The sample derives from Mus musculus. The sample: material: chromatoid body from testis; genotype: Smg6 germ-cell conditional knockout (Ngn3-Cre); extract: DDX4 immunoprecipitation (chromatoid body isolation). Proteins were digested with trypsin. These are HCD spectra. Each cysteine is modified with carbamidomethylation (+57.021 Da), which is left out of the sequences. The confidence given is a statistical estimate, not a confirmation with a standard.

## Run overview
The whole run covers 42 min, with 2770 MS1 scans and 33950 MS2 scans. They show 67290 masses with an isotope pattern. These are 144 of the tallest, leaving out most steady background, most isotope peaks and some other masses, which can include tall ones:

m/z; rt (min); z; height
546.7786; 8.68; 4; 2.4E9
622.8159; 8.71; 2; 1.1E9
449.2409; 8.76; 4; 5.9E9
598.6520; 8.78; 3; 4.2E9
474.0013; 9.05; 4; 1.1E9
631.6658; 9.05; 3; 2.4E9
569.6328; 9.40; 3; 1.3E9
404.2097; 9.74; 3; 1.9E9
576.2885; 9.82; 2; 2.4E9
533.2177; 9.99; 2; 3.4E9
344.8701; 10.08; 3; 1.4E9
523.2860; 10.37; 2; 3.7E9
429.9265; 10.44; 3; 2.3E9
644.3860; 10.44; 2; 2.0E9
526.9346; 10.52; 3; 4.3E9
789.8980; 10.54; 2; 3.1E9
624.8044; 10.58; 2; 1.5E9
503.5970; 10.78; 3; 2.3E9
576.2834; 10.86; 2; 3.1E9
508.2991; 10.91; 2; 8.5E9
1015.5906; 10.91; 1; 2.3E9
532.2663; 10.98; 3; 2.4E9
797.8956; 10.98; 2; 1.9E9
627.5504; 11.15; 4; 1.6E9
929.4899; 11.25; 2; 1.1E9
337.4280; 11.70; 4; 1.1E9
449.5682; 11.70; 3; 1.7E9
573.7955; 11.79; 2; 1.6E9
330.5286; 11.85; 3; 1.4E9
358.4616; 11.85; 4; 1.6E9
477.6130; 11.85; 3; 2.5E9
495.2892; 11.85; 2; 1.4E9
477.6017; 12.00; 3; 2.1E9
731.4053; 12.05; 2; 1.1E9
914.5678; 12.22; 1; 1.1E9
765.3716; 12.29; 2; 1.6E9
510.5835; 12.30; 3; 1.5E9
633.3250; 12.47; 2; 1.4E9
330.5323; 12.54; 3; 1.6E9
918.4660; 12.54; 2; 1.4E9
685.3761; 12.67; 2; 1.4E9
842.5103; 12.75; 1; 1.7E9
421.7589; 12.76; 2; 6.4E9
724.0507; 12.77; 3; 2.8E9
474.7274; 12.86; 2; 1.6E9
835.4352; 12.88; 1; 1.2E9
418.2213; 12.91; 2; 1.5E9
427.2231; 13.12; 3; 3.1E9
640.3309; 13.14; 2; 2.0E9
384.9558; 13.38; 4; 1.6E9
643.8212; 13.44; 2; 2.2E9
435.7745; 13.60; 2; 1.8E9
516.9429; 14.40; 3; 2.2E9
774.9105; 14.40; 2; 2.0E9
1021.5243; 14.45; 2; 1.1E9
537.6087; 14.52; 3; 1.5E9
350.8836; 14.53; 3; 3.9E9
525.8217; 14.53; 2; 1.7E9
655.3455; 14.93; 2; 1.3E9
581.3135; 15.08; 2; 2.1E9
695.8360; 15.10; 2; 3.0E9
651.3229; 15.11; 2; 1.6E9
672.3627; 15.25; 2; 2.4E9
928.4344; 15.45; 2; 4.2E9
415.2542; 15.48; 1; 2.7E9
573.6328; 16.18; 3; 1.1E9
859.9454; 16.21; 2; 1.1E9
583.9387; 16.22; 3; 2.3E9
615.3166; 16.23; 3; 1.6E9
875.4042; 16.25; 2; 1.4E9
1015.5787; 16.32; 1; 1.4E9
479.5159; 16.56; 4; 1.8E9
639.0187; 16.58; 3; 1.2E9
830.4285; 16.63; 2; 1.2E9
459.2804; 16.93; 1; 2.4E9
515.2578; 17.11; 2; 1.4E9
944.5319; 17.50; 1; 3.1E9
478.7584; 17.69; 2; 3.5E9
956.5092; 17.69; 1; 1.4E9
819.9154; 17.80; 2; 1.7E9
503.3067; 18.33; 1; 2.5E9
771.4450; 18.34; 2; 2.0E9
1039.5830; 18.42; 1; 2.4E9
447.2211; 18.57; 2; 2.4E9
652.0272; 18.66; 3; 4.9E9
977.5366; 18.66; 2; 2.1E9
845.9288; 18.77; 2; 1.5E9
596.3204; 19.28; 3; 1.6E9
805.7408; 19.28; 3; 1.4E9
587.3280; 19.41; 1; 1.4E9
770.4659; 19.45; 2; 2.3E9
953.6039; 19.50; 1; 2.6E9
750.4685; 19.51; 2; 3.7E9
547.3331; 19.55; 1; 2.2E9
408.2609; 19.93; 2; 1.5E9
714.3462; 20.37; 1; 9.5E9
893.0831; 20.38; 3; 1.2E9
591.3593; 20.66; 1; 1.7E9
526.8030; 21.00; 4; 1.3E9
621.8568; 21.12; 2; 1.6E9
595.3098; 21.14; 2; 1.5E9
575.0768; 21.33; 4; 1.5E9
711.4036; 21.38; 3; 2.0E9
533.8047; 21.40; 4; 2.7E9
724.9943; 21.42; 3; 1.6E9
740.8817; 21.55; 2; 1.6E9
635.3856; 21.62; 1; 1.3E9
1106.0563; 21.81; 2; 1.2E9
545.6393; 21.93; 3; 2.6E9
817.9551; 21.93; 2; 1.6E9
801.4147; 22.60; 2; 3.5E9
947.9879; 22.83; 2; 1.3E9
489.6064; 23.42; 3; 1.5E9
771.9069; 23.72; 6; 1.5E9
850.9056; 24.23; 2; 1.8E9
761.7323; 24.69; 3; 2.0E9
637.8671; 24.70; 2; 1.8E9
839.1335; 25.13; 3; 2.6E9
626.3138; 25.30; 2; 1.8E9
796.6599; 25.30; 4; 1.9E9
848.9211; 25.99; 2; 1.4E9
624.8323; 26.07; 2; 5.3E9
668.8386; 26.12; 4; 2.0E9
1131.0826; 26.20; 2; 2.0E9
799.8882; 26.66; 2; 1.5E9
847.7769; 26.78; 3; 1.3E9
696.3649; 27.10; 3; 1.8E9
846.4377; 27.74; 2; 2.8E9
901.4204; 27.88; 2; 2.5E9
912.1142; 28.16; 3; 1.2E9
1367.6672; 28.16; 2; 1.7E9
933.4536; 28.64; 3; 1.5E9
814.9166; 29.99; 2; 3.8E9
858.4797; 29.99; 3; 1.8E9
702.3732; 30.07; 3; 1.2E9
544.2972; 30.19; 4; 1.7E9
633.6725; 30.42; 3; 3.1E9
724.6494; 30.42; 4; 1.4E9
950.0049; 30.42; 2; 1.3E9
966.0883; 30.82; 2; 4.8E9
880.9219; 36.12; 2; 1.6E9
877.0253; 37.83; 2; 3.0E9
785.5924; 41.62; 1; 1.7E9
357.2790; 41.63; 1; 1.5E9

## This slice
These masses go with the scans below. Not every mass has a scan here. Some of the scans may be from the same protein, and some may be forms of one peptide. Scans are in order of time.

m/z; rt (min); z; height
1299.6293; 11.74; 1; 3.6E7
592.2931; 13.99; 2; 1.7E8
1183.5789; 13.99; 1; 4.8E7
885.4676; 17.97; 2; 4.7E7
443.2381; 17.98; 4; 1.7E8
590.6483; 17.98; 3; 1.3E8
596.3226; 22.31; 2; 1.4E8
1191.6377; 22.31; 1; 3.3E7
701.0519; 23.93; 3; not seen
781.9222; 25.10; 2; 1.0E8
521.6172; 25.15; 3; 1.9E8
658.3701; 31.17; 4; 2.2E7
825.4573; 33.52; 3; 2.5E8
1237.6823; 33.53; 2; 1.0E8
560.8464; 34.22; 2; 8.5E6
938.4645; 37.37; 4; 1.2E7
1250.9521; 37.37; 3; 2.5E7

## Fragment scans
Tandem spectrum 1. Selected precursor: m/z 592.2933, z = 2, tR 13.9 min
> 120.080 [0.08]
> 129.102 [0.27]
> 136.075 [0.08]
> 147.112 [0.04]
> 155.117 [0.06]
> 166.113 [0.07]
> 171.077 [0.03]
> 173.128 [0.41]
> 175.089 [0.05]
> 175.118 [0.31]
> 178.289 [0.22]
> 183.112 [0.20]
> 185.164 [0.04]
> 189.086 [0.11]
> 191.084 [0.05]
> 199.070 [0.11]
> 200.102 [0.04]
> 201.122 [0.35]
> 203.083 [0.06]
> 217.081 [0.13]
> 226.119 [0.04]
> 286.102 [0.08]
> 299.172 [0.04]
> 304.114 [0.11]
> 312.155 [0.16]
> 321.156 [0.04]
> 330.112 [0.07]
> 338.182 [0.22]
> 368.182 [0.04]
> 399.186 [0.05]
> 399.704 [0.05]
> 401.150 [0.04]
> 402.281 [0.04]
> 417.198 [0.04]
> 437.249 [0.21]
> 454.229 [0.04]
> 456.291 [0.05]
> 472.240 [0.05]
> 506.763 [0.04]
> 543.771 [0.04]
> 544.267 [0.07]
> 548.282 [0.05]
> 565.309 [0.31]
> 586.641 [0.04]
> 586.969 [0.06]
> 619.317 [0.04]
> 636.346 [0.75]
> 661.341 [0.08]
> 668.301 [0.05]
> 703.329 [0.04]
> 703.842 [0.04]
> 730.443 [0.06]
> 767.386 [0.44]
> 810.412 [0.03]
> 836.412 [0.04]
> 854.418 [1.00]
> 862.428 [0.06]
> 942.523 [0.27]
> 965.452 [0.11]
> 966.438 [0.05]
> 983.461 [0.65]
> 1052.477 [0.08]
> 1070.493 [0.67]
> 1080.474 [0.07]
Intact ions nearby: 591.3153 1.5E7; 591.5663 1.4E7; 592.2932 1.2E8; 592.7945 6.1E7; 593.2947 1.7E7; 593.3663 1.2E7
Peak assignments:
- imm(Y), 136.075
- a2+, 173.128
- MA-CO internal, 175.089
- y1+, 175.118
- b2-H2O+, 183.112
- SE-CO internal, 189.086
- SE-H2O internal, 199.070
- AQ internal, 200.102
- b2+, 201.122
- MA internal, 203.083
- SE internal, 217.081
- SES-H2O internal, 286.102
- AQV internal, 299.172
- SES internal, 304.114
- b3-H2O+, 312.155
- y2-NH3+, 321.156
- y2+, 338.182
- b4-H2O+, 399.186
- b4+, 417.198
- y3+, 437.249
- y4-NH3+, 548.282
- y4+, 565.309
- y5-NH3+, 619.317
- y5+, 636.346
- y6+, 767.386
- y7-H2O+, 836.412
- y7+, 854.418
- y8-H2O+, 965.452
- y8-NH3+, 966.438
- y8+, 983.461
- y9-H2O+, 1052.477
- y9+, 1070.493
Interpretation: LSESMAQVYR
Probability: 99%
From: Tudor domain-containing protein 6 (Tdrd6, P61407)

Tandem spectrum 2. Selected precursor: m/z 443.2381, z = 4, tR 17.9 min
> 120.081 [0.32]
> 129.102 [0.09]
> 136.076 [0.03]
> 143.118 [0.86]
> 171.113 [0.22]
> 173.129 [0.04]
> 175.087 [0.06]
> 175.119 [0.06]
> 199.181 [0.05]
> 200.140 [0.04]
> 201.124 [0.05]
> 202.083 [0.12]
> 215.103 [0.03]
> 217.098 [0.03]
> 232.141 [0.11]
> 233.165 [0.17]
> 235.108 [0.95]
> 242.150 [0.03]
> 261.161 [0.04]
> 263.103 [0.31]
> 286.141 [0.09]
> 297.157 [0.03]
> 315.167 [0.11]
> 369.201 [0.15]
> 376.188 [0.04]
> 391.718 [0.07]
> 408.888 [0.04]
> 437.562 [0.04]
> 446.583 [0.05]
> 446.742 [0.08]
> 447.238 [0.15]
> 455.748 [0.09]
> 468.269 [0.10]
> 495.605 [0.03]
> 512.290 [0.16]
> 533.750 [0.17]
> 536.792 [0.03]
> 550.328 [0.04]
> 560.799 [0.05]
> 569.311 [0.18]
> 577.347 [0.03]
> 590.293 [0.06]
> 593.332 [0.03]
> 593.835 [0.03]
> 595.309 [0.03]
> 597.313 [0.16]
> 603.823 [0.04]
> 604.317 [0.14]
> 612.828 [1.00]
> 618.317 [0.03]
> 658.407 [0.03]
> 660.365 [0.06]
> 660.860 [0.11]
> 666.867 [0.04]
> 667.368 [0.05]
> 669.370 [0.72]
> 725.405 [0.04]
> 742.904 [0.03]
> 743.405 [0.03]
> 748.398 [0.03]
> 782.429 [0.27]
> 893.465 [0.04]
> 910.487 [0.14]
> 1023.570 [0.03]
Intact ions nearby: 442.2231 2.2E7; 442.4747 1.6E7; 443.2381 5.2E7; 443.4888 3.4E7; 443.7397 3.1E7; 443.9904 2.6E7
Peak assignments:
- imm(F), 120.081
- a2+, 143.118
- b2+, 171.113
- LS-CO internal, 173.129
- y1+, 175.119
- LS internal, 201.124
- SN internal, 202.083
- VD internal, 215.103
- y2+, 232.141
- FL-CO internal, 233.165
- DF-CO internal, 235.108
- LQ internal, 242.150
- FL internal, 261.161
- DF internal, 263.103
- b3+, 286.141
- LSN-H2O internal, 297.157
- LSN internal, 315.167
- y3+, 369.201
- DFL internal, 376.188
- y7++, 391.718
- y11+++, 408.888
- y12+++, 446.583
- y8-H2O++, 446.742
- y8-NH3++, 447.238
- y8++, 455.748
- y4+, 468.269
- y13+++, 495.605
- y9++, 512.290
- y10-NH3++, 560.799
- y10++, 569.311
- y5+, 597.313
- y11-H2O++, 603.823
- y11-NH3++, 604.317
- y11++, 612.828
- y12-H2O++, 660.365
- y12-NH3++, 660.860
- y12++, 669.370
- y6+, 725.405
- y13++, 742.904
- y13++ iso1, 743.405
- y7+, 782.429
- y8-NH3+, 893.465
- y8+, 910.487
- y9+, 1023.570
Interpretation: AVDFLSNLQGKEVHGR
Probability: 99%
From: Tudor domain-containing protein 6 (Tdrd6, P61407)

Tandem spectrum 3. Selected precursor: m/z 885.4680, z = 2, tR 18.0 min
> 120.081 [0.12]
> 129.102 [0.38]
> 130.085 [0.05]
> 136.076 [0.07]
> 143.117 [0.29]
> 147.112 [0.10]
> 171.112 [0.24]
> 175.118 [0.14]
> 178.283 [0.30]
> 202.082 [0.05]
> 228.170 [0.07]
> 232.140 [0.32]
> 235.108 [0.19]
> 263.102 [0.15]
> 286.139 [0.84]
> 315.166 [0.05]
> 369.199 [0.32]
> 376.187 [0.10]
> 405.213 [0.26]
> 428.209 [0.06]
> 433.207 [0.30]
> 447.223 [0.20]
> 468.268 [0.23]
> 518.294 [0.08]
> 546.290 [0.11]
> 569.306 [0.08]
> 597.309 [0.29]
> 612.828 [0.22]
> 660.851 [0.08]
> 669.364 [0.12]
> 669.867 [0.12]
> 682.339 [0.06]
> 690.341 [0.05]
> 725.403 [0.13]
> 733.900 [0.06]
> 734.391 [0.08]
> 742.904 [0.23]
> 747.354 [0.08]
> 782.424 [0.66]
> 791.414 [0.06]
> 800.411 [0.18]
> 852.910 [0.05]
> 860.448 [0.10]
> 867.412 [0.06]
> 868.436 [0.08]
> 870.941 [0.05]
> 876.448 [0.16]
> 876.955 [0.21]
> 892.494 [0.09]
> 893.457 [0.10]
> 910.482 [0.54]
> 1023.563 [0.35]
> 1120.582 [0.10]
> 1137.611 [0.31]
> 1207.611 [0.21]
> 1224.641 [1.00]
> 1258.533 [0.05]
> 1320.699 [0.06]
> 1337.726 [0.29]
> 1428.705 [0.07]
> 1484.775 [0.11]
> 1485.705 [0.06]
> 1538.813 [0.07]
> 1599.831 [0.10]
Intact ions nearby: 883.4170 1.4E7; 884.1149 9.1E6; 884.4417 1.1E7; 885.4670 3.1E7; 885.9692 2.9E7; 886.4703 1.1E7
Same neutral mass as scan 2, at another charge and at about the same time. Shared peaks include scan 2's y6+, y7+, y8+, y9+, y10++, y11++, y12++ and y13++.
Peak assignments:
- imm(F), 120.081
- a2+, 143.117
- b2+, 171.112
- y1+, 175.118
- SN internal, 202.082
- y2+, 232.140
- DF-CO internal, 235.108
- DF internal, 263.102
- b3+, 286.139
- LSN internal, 315.166
- y3+, 369.199
- DFL internal, 376.187
- a4+, 405.213
- b4+, 433.207
- y4+, 468.268
- a5+, 518.294
- b5+, 546.290
- y10++, 569.306
- y5+, 597.309
- y11++, 612.828
- y12-NH3++, 660.851
- y12++, 669.364
- y12++ iso1, 669.867
- y6+, 725.403
- y13-H2O++, 733.900
- y13-NH3++, 734.391
- y13++, 742.904
- y7+, 782.424
- y14-H2O++, 791.414
- y14++, 800.411
- b8+, 860.448
- prec-NH3++, 876.955
- y8-NH3+, 893.457
- y8+, 910.482
- y9+, 1023.563
- y10-NH3+, 1120.582
- y10+, 1137.611
- y11-NH3+, 1207.611
- y11+, 1224.641
- y12-NH3+, 1320.699
- y12+, 1337.726
- y14+, 1599.831
Interpretation: AVDFLSNLQGKEVHGR
Probability: 99%
From: Tudor domain-containing protein 6 (Tdrd6, P61407)

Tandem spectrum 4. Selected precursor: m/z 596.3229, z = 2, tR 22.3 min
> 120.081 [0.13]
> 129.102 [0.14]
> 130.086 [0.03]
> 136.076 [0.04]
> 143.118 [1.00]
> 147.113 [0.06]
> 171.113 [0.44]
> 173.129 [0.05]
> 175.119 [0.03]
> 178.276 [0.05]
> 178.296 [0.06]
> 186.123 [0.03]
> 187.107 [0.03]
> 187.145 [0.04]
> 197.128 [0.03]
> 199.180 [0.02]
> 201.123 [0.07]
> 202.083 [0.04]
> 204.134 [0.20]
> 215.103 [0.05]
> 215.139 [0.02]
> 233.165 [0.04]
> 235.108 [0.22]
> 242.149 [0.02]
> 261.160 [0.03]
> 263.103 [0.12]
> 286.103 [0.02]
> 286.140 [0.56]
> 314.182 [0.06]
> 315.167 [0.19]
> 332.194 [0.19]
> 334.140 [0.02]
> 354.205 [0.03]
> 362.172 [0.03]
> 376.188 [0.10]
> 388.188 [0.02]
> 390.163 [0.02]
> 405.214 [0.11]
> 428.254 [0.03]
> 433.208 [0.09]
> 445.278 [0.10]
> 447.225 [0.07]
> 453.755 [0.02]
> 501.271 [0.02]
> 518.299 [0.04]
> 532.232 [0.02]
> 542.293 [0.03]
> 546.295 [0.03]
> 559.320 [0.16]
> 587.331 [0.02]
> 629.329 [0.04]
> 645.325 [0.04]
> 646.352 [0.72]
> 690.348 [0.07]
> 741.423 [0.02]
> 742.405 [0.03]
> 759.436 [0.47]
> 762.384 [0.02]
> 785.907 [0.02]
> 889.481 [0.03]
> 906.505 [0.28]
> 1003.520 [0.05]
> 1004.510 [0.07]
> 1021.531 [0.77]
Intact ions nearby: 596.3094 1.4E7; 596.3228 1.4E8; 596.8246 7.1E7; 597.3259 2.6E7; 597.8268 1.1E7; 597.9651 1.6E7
Compared with scan 3, this peptide measures about 578.29 Da lighter. The peaks in common include that scan's b2+, b3+, b4+ and b5+. Shifted by that mass: scan 3's y6+ to 147.113 (y1+ here), y7+ to 204.134 (y2+ here), y8+ to 332.194 (y3+ here), y9+ to 445.278 (y4+ here), y10+ to 559.320 (y5+ here).
Peak assignments:
- imm(F), 120.081
- y1-H2O+, 129.102
- y1-NH3+, 130.086
- a2+, 143.118
- y1+, 147.113
- b2+, 171.113
- LS-CO internal, 173.129
- y2-H2O+, 186.123
- y2-NH3+, 187.107
- LS internal, 201.123
- SN internal, 202.083
- y2+, 204.134
- VD internal, 215.103
- FL-CO internal, 233.165
- DF-CO internal, 235.108
- LQ internal, 242.149
- FL internal, 261.160
- DF internal, 263.103
- b3+, 286.140
- y3-H2O+, 314.182
- y3-NH3+, 315.167
- y3+, 332.194
- VDF internal, 362.172
- DFL internal, 376.188
- a4+, 405.214
- y4-NH3+, 428.254
- b4+, 433.208
- y4+, 445.278
- y8++, 453.755
- a5+, 518.299
- y5-NH3+, 542.293
- b5+, 546.295
- y5+, 559.320
- y6-NH3+, 629.329
- y6+, 646.352
- y7-H2O+, 741.423
- y7-NH3+, 742.405
- y7+, 759.436
- y8-NH3+, 889.481
- y8+, 906.505
- y9-H2O+, 1003.520
- y9-NH3+, 1004.510
- y9+, 1021.531
Interpretation: AVDFLSNLQGK
Probability: 99%
From: Tudor domain-containing protein 6 (Tdrd6, P61407)

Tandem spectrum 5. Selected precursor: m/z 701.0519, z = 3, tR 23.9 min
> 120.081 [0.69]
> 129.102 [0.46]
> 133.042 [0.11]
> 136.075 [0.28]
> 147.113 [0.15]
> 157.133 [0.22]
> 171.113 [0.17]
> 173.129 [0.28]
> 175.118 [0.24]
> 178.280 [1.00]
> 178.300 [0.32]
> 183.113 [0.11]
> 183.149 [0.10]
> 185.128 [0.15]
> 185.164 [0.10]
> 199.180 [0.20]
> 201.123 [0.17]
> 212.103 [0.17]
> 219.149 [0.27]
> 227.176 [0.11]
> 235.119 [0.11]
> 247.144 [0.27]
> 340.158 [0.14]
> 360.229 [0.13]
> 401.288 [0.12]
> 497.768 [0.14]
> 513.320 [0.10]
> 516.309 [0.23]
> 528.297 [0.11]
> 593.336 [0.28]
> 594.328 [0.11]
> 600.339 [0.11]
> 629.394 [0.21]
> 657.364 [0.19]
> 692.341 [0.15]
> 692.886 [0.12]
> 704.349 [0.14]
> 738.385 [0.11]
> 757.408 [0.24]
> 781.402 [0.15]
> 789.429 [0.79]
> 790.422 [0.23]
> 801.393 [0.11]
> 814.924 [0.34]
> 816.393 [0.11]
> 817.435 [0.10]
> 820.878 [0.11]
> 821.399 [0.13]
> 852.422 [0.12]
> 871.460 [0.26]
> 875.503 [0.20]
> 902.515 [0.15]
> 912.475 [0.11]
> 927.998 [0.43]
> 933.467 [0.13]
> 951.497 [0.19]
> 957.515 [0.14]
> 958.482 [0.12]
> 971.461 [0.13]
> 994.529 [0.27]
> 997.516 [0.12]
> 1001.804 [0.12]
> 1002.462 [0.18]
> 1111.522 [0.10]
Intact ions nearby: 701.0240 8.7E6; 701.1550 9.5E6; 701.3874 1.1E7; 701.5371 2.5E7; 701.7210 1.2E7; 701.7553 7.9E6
Peak assignments:
- imm(F), 120.081
- y1+, 175.118
- a2+, 219.149
- b2+, 247.144
- b3+, 360.229
- y5+, 513.320
- y6+, 600.339
- y7+, 657.364
- y15++, 692.886
- y16++, 757.408
- y17++, 814.924
- y18++, 871.460
- y19++, 927.998
- y11+, 957.515
Interpretation: VFLLDEGRTITAGAGSLAPGR
Probability: 99%
From: Tudor domain-containing protein 6 (Tdrd6, P61407)

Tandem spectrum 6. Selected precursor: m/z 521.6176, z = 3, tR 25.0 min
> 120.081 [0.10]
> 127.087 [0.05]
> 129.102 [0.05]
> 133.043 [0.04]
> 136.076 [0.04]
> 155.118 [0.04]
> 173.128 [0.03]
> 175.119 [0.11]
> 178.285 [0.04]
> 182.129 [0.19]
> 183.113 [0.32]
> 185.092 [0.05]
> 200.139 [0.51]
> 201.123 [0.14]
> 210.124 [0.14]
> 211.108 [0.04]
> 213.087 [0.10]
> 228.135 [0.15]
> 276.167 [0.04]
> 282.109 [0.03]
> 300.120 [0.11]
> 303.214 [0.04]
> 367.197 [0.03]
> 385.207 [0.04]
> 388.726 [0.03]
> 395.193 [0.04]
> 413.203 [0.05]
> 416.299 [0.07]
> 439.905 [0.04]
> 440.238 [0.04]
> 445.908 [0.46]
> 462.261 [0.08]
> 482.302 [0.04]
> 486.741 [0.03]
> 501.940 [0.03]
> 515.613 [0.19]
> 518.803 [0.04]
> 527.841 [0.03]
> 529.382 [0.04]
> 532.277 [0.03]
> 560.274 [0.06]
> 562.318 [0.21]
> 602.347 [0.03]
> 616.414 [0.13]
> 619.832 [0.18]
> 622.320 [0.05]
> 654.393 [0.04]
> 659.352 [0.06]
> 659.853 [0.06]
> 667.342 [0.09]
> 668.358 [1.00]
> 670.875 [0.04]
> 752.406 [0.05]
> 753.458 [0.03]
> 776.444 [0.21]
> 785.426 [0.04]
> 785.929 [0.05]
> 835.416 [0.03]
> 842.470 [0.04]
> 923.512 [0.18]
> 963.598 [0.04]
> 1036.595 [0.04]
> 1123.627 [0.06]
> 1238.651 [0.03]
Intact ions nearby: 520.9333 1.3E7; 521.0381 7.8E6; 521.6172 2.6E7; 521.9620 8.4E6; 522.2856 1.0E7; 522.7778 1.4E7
Peak assignments:
- imm(F), 120.081
- imm(C(cam)), 133.043
- SL-CO internal, 173.128
- y1+, 175.119
- SL-H2O internal, 183.113
- PD-CO internal, 185.092
- a2+, 200.139
- SL internal, 201.123
- b2-H2O+, 210.124
- b2-NH3+, 211.108
- PD internal, 213.087
- b2+, 228.135
- PDS-H2O internal, 282.109
- PDS internal, 300.120
- y2+, 303.214
- y6++, 388.726
- PDSL internal, 413.203
- y3+, 416.299
- y11+++, 445.908
- y7++, 462.261
- prec-H2O+++, 515.613
- y8++, 518.803
- y4+, 529.382
- PDSLF internal, 560.274
- y9++, 562.318
- y5+, 616.414
- y10++, 619.832
- b6-H2O+, 622.320
- y11-H2O++, 659.352
- y11-H2O++ iso1, 659.853
- y11++, 668.358
- y6+, 776.444
- y7+, 923.512
- y8+, 1036.595
- y9+, 1123.627
- y10+, 1238.651
Interpretation: QVPDSLFCSLLKR
Probability: 99%
From: Tudor domain-containing protein 6 (Tdrd6, P61407)

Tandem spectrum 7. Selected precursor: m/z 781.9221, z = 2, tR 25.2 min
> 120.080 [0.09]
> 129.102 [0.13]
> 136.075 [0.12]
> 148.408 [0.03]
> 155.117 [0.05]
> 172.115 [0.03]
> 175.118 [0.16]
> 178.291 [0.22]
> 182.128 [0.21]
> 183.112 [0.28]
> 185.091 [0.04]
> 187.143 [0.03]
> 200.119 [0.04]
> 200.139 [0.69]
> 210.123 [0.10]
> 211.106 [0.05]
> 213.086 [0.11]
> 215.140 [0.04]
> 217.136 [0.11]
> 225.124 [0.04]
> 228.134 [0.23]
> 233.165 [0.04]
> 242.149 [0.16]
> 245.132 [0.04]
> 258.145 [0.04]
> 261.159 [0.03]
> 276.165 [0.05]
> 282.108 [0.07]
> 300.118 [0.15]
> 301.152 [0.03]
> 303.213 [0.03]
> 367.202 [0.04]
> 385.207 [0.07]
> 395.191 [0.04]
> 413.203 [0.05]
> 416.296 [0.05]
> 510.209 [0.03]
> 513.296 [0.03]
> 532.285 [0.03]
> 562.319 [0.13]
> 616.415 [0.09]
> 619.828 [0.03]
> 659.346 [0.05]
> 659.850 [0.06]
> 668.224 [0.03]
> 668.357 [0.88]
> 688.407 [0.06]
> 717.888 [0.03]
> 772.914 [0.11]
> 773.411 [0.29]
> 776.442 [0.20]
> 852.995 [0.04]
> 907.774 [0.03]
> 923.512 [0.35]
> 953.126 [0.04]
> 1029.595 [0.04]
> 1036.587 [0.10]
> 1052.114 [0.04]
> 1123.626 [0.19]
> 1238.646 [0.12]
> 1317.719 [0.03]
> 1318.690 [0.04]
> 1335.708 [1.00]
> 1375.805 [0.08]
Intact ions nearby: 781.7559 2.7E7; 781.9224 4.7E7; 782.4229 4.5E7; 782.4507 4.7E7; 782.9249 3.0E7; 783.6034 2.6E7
Same neutral mass as scan 6, in a different charge state and at about the same time. Recurring here: that scan's y6+, y7+, y8+, y9+, y9++, y10+, y10++ and y11++.
Peak assignments:
- imm(F), 120.080
- y1+, 175.118
- PD-CO internal, 185.091
- a2+, 200.139
- b2-H2O+, 210.123
- b2-NH3+, 211.106
- PD internal, 213.086
- b2+, 228.134
- LF-CO internal, 233.165
- LF internal, 261.159
- PDS-H2O internal, 282.108
- PDS internal, 300.118
- y2+, 303.213
- PDSL internal, 413.203
- y3+, 416.296
- y9++, 562.319
- y5+, 616.415
- y10++, 619.828
- y11-H2O++, 659.346
- y11-NH3++, 659.850
- y11++, 668.357
- y12++, 717.888
- prec-H2O++, 772.914
- prec-NH3++, 773.411
- y6+, 776.442
- y7+, 923.512
- y8+, 1036.587
- y9+, 1123.626
- y10+, 1238.646
- y11-NH3+, 1318.690
- y11+, 1335.708
Interpretation: QVPDSLFCSLLKR
Probability: 99%
From: Tudor domain-containing protein 6 (Tdrd6, P61407)

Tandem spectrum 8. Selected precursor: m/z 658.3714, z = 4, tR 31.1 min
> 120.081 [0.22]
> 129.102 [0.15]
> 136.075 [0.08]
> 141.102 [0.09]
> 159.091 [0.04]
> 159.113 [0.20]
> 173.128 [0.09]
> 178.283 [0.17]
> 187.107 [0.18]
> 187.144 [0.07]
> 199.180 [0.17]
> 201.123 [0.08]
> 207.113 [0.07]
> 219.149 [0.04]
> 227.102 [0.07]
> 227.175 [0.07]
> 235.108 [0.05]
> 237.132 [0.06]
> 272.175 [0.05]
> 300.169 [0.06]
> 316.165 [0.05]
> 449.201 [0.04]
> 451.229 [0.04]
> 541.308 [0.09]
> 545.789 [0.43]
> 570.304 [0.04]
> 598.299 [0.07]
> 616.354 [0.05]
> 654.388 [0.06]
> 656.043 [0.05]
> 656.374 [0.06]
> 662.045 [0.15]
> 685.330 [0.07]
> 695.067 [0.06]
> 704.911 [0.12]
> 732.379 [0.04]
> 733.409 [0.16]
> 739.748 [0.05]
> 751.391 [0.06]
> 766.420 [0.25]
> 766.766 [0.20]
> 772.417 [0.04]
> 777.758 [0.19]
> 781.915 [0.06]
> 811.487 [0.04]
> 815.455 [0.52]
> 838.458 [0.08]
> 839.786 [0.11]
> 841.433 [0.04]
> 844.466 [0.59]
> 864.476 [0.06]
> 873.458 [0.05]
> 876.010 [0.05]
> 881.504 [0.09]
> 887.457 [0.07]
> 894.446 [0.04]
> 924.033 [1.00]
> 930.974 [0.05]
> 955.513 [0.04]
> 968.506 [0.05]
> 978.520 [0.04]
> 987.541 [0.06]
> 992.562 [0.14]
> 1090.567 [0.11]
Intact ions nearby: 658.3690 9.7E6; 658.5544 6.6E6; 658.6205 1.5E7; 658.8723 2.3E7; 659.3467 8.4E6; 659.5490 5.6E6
Peak assignments:
- imm(F), 120.081
- imm(W), 159.091
- a2+, 159.113
- b2+, 187.107
- SF-CO internal, 207.113
- PE internal, 227.102
- SF internal, 235.108
- VH internal, 237.132
- LW-CO internal, 272.175
- LW internal, 300.169
- b3-H2O+, 316.165
- SFVD internal, 449.201
- VDVH internal, 451.229
- y16+++, 616.354
- y17+++, 662.045
- y18+++, 695.067
- y12++, 704.911
- y19+++, 733.409
- y21+++, 815.455
- y22+++, 844.466
- y16++, 924.033
- y17++, 992.562
Interpretation: VSFVDVHPEVIPVQLWGLVGQRR
Probability: 90%
From: Tudor domain-containing protein 6 (Tdrd6, P61407)

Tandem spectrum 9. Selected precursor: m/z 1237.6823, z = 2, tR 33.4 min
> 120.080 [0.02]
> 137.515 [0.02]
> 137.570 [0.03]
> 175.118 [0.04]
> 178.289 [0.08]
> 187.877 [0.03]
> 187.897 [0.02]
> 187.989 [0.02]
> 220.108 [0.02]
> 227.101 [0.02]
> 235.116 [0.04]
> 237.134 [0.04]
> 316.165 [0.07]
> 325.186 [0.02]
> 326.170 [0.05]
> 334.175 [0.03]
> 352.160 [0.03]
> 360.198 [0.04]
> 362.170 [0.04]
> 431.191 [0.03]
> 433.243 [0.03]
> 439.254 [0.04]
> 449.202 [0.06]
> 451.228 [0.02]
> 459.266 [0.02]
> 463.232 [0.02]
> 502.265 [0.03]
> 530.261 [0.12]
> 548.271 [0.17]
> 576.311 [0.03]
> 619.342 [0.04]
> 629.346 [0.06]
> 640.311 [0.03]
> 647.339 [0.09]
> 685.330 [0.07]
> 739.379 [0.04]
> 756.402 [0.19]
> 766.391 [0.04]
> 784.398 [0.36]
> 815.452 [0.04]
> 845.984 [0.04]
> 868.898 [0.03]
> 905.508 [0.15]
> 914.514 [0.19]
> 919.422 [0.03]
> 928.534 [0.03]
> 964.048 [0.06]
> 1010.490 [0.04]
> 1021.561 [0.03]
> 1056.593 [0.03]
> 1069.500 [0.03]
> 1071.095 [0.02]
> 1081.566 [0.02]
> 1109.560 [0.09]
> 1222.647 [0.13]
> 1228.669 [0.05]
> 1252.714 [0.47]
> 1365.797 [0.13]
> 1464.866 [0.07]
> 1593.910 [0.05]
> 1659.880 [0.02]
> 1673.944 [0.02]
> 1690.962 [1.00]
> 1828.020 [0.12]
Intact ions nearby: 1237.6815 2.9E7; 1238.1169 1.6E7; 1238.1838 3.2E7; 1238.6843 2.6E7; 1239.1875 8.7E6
Peak assignments:
- imm(F), 120.080
- y1+, 175.118
- PE internal, 227.101
- HP internal, 235.116
- VH internal, 237.134
- b3-H2O+, 316.165
- PVQ internal, 325.186
- PEV internal, 326.170
- b3+, 334.175
- DVH internal, 352.160
- y3+, 360.198
- FVD internal, 362.170
- b4+, 433.243
- PEVI internal, 439.254
- SFVD internal, 449.202
- VDVH internal, 451.228
- y4+, 459.266
- VHPE internal, 463.232
- b5-H2O+, 530.261
- b5+, 548.271
- a6+, 619.342
- b6+, 647.339
- a7+, 756.402
- b7-H2O+, 766.391
- b7+, 784.398
- y7+, 815.452
- y15++, 845.984
- y16-H2O++, 905.508
- y16++, 914.514
- y8+, 928.534
- y17++, 964.048
- b9+, 1010.490
- y18++, 1021.561
- y9+, 1056.593
- y19++, 1071.095
- a10+, 1081.566
- b10+, 1109.560
- b11+, 1222.647
- prec-H2O++, 1228.669
- y11+, 1252.714
- y12+, 1365.797
- y13+, 1464.866
- y14+, 1593.910
- y15-NH3+, 1673.944
- y15+, 1690.962
- y16+, 1828.020
Interpretation: VSFVDVHPEVIPVQLWGLVGQR
Probability: 99%
From: Tudor domain-containing protein 6 (Tdrd6, P61407)

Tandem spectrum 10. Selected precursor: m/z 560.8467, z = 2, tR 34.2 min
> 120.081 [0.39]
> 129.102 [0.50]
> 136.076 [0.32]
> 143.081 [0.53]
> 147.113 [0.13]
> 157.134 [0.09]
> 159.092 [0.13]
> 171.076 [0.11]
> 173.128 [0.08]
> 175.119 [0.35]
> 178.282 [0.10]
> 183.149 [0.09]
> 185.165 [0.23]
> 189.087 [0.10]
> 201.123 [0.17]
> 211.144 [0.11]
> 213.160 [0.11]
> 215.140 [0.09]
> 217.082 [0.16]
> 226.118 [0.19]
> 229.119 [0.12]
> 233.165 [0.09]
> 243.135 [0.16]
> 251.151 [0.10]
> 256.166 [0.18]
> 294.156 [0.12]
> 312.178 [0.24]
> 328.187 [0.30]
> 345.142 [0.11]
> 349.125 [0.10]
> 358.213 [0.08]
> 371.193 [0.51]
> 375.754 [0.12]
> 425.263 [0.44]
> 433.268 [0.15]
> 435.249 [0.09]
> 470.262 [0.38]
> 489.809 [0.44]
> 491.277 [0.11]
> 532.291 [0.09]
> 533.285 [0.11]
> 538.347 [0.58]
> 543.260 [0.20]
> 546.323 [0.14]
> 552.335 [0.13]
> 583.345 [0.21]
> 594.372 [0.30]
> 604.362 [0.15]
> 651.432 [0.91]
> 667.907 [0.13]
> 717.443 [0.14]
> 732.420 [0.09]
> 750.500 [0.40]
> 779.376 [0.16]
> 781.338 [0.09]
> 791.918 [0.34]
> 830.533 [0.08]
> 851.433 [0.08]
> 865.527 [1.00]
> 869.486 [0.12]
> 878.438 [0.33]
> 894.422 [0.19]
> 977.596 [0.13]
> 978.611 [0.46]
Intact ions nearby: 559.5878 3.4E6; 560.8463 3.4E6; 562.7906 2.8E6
Peak assignments:
- b1+, 143.081
- y1+, 175.119
- VL-CO internal, 185.165
- LD-CO internal, 201.123
- VL internal, 213.160
- LD internal, 229.119
- LH internal, 251.151
- b2+, 256.166
- y2+, 312.178
- LDV internal, 328.187
- b3+, 371.193
- y6++, 375.754
- y3+, 425.263
- y7++, 433.268
- b4+, 470.262
- y8++, 489.809
- y4+, 538.347
- prec-NH3++, 552.335
- b5+, 583.345
- y5+, 651.432
- y6+, 750.500
- y7+, 865.527
- y8+, 978.611
Interpretation: [Carbamyl]-VLDVLLLHR
Probability: 90%
From: Tudor domain-containing protein 6 (Tdrd6, P61407)

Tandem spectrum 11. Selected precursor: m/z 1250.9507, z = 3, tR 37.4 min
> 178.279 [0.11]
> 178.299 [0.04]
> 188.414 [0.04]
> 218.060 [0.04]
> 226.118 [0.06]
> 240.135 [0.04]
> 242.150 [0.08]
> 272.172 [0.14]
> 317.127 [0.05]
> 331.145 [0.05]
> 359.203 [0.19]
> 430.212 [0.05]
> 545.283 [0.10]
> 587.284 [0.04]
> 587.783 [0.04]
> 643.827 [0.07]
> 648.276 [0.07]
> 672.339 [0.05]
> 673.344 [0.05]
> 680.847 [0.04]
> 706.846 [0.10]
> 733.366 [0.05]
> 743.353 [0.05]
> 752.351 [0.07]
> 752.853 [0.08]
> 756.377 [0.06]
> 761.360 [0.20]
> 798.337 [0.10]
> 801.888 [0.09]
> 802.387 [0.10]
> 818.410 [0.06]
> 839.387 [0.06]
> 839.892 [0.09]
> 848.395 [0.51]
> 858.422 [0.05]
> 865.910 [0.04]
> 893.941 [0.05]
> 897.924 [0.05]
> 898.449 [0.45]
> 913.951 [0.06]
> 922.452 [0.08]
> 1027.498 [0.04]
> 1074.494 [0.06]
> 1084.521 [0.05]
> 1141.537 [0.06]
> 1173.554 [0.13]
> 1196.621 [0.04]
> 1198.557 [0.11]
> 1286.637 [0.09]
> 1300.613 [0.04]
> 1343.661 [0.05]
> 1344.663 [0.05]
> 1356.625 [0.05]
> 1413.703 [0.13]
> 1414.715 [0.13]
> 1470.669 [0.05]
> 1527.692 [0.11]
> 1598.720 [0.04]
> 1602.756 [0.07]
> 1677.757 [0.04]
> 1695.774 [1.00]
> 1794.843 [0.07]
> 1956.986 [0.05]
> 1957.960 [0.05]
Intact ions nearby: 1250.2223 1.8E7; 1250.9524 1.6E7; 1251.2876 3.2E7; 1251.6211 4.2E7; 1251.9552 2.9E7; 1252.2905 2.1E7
Peak assignments:
- GC internal, 218.060
- PQ internal, 226.118
- LAG internal, 242.150
- y2+, 272.172
- GCV internal, 317.127
- LGC internal, 331.145
- y3+, 359.203
- VLGC internal, 430.212
- y4+, 545.283
- b10++, 587.284
- b10++ iso1, 587.783
- b11++, 643.827
- b5+, 648.276
- b12++, 672.339
- y5+, 673.344
- a6+, 733.366
- b6-H2O+, 743.353
- b13++, 752.351
- b13++ iso1, 752.853
- b6+, 761.360
- b14++, 801.888
- b14++ iso1, 802.387
- y18-H2O++, 839.387
- y18-NH3++, 839.892
- y18++, 848.395
- b7+, 858.422
- b16++, 893.941
- y19++, 897.924
- y7+, 898.449
- b17++, 922.452
- y8+, 1027.498
- b9+, 1074.494
- y9+, 1084.521
- y10+, 1141.537
- b10+, 1173.554
- y11+, 1198.557
- b11+, 1286.637
- b12+, 1343.661
- b12+ iso1, 1344.663
- y13+, 1356.625
- y15+, 1470.669
- y16+, 1527.692
- y17+, 1598.720
- b14+, 1602.756
- y18-H2O+, 1677.757
- y18+, 1695.774
- y19+, 1794.843
- b18+, 1956.986
Interpretation: SEFFHLPSEVLGCVLAGLVPAGGGGTGGGEPQQWSPR
Probability: 99%
From: Tudor domain-containing protein 6 (Tdrd6, P61407)

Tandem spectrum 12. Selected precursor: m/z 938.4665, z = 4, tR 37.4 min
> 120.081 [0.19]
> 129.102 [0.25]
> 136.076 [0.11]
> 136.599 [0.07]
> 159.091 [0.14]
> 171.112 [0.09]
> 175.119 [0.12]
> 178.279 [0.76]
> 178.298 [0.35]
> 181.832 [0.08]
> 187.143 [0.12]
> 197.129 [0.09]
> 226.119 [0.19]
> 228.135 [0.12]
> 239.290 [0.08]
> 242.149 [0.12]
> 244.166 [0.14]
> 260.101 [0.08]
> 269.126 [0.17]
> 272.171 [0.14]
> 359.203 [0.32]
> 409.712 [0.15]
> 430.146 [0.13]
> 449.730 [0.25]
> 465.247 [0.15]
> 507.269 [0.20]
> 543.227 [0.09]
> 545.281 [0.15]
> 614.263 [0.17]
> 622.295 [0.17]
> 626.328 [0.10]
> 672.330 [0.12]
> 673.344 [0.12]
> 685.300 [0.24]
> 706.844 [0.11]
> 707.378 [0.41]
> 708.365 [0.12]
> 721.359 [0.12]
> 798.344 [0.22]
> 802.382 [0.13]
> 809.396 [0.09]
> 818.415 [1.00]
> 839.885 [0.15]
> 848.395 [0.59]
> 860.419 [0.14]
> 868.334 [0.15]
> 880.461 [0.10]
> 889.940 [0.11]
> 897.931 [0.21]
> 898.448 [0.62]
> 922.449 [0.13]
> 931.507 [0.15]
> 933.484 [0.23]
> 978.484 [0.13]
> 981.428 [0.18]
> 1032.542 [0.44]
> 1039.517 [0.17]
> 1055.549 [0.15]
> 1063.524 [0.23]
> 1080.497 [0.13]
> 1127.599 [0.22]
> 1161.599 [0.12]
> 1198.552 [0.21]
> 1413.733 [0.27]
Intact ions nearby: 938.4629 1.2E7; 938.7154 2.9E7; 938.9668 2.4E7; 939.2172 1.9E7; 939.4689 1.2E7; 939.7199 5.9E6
The same neutral mass as scan 11, in a different charge state and at about the same time. Recurring here: scan 11's y2+, y3+, y4+, y5+, y7+, y11+, y18++ and y19++.
Peak assignments:
- imm(F), 120.081
- imm(W), 159.091
- y1+, 175.119
- PAG internal, 226.119
- LAG internal, 242.149
- y2+, 272.171
- y3+, 359.203
- y7++, 449.730
- y4+, 545.281
- b12++, 672.330
- y5+, 673.344
- y18-NH3++, 839.885
- y18++, 848.395
- y19++, 897.931
- y7+, 898.448
- b17++, 922.449
- y11+, 1198.552
Interpretation: SEFFHLPSEVLGCVLAGLVPAGGGGTGGGEPQQWSPR
Probability: 90%
From: Tudor domain-containing protein 6 (Tdrd6, P61407)

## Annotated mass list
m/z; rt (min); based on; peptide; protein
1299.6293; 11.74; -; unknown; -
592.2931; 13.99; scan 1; LSESMAQVYR; Tdrd6
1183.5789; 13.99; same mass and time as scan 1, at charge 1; LSESMAQVYR; Tdrd6
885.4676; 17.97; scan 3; AVDFLSNLQGKEVHGR; Tdrd6
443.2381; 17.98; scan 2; AVDFLSNLQGKEVHGR; Tdrd6
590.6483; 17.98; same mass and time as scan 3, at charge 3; AVDFLSNLQGKEVHGR; Tdrd6
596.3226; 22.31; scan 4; AVDFLSNLQGK; Tdrd6
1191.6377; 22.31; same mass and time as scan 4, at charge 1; AVDFLSNLQGK; Tdrd6
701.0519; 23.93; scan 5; VFLLDEGRTITAGAGSLAPGR; Tdrd6
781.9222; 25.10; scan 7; QVPDSLFCSLLKR; Tdrd6
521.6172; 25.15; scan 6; QVPDSLFCSLLKR; Tdrd6
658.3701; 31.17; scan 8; VSFVDVHPEVIPVQLWGLVGQRR; Tdrd6
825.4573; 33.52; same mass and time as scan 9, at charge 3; VSFVDVHPEVIPVQLWGLVGQR; Tdrd6
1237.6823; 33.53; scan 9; VSFVDVHPEVIPVQLWGLVGQR; Tdrd6
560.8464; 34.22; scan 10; [Carbamyl]-VLDVLLLHR; Tdrd6
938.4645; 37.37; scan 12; SEFFHLPSEVLGCVLAGLVPAGGGGTGGGEPQQWSPR; Tdrd6
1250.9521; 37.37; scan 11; SEFFHLPSEVLGCVLAGLVPAGGGGTGGGEPQQWSPR; Tdrd6

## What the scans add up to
- Scans 1, 2, 3, 4, 5, 6, 7, 8, 9, 10, 11 and 12: 9 peptides of Tudor domain-containing protein 6 (Tdrd6, P61407). These scans cover residues 18-40, 96-178, 199-211 and 278-287 of its 2134 residues.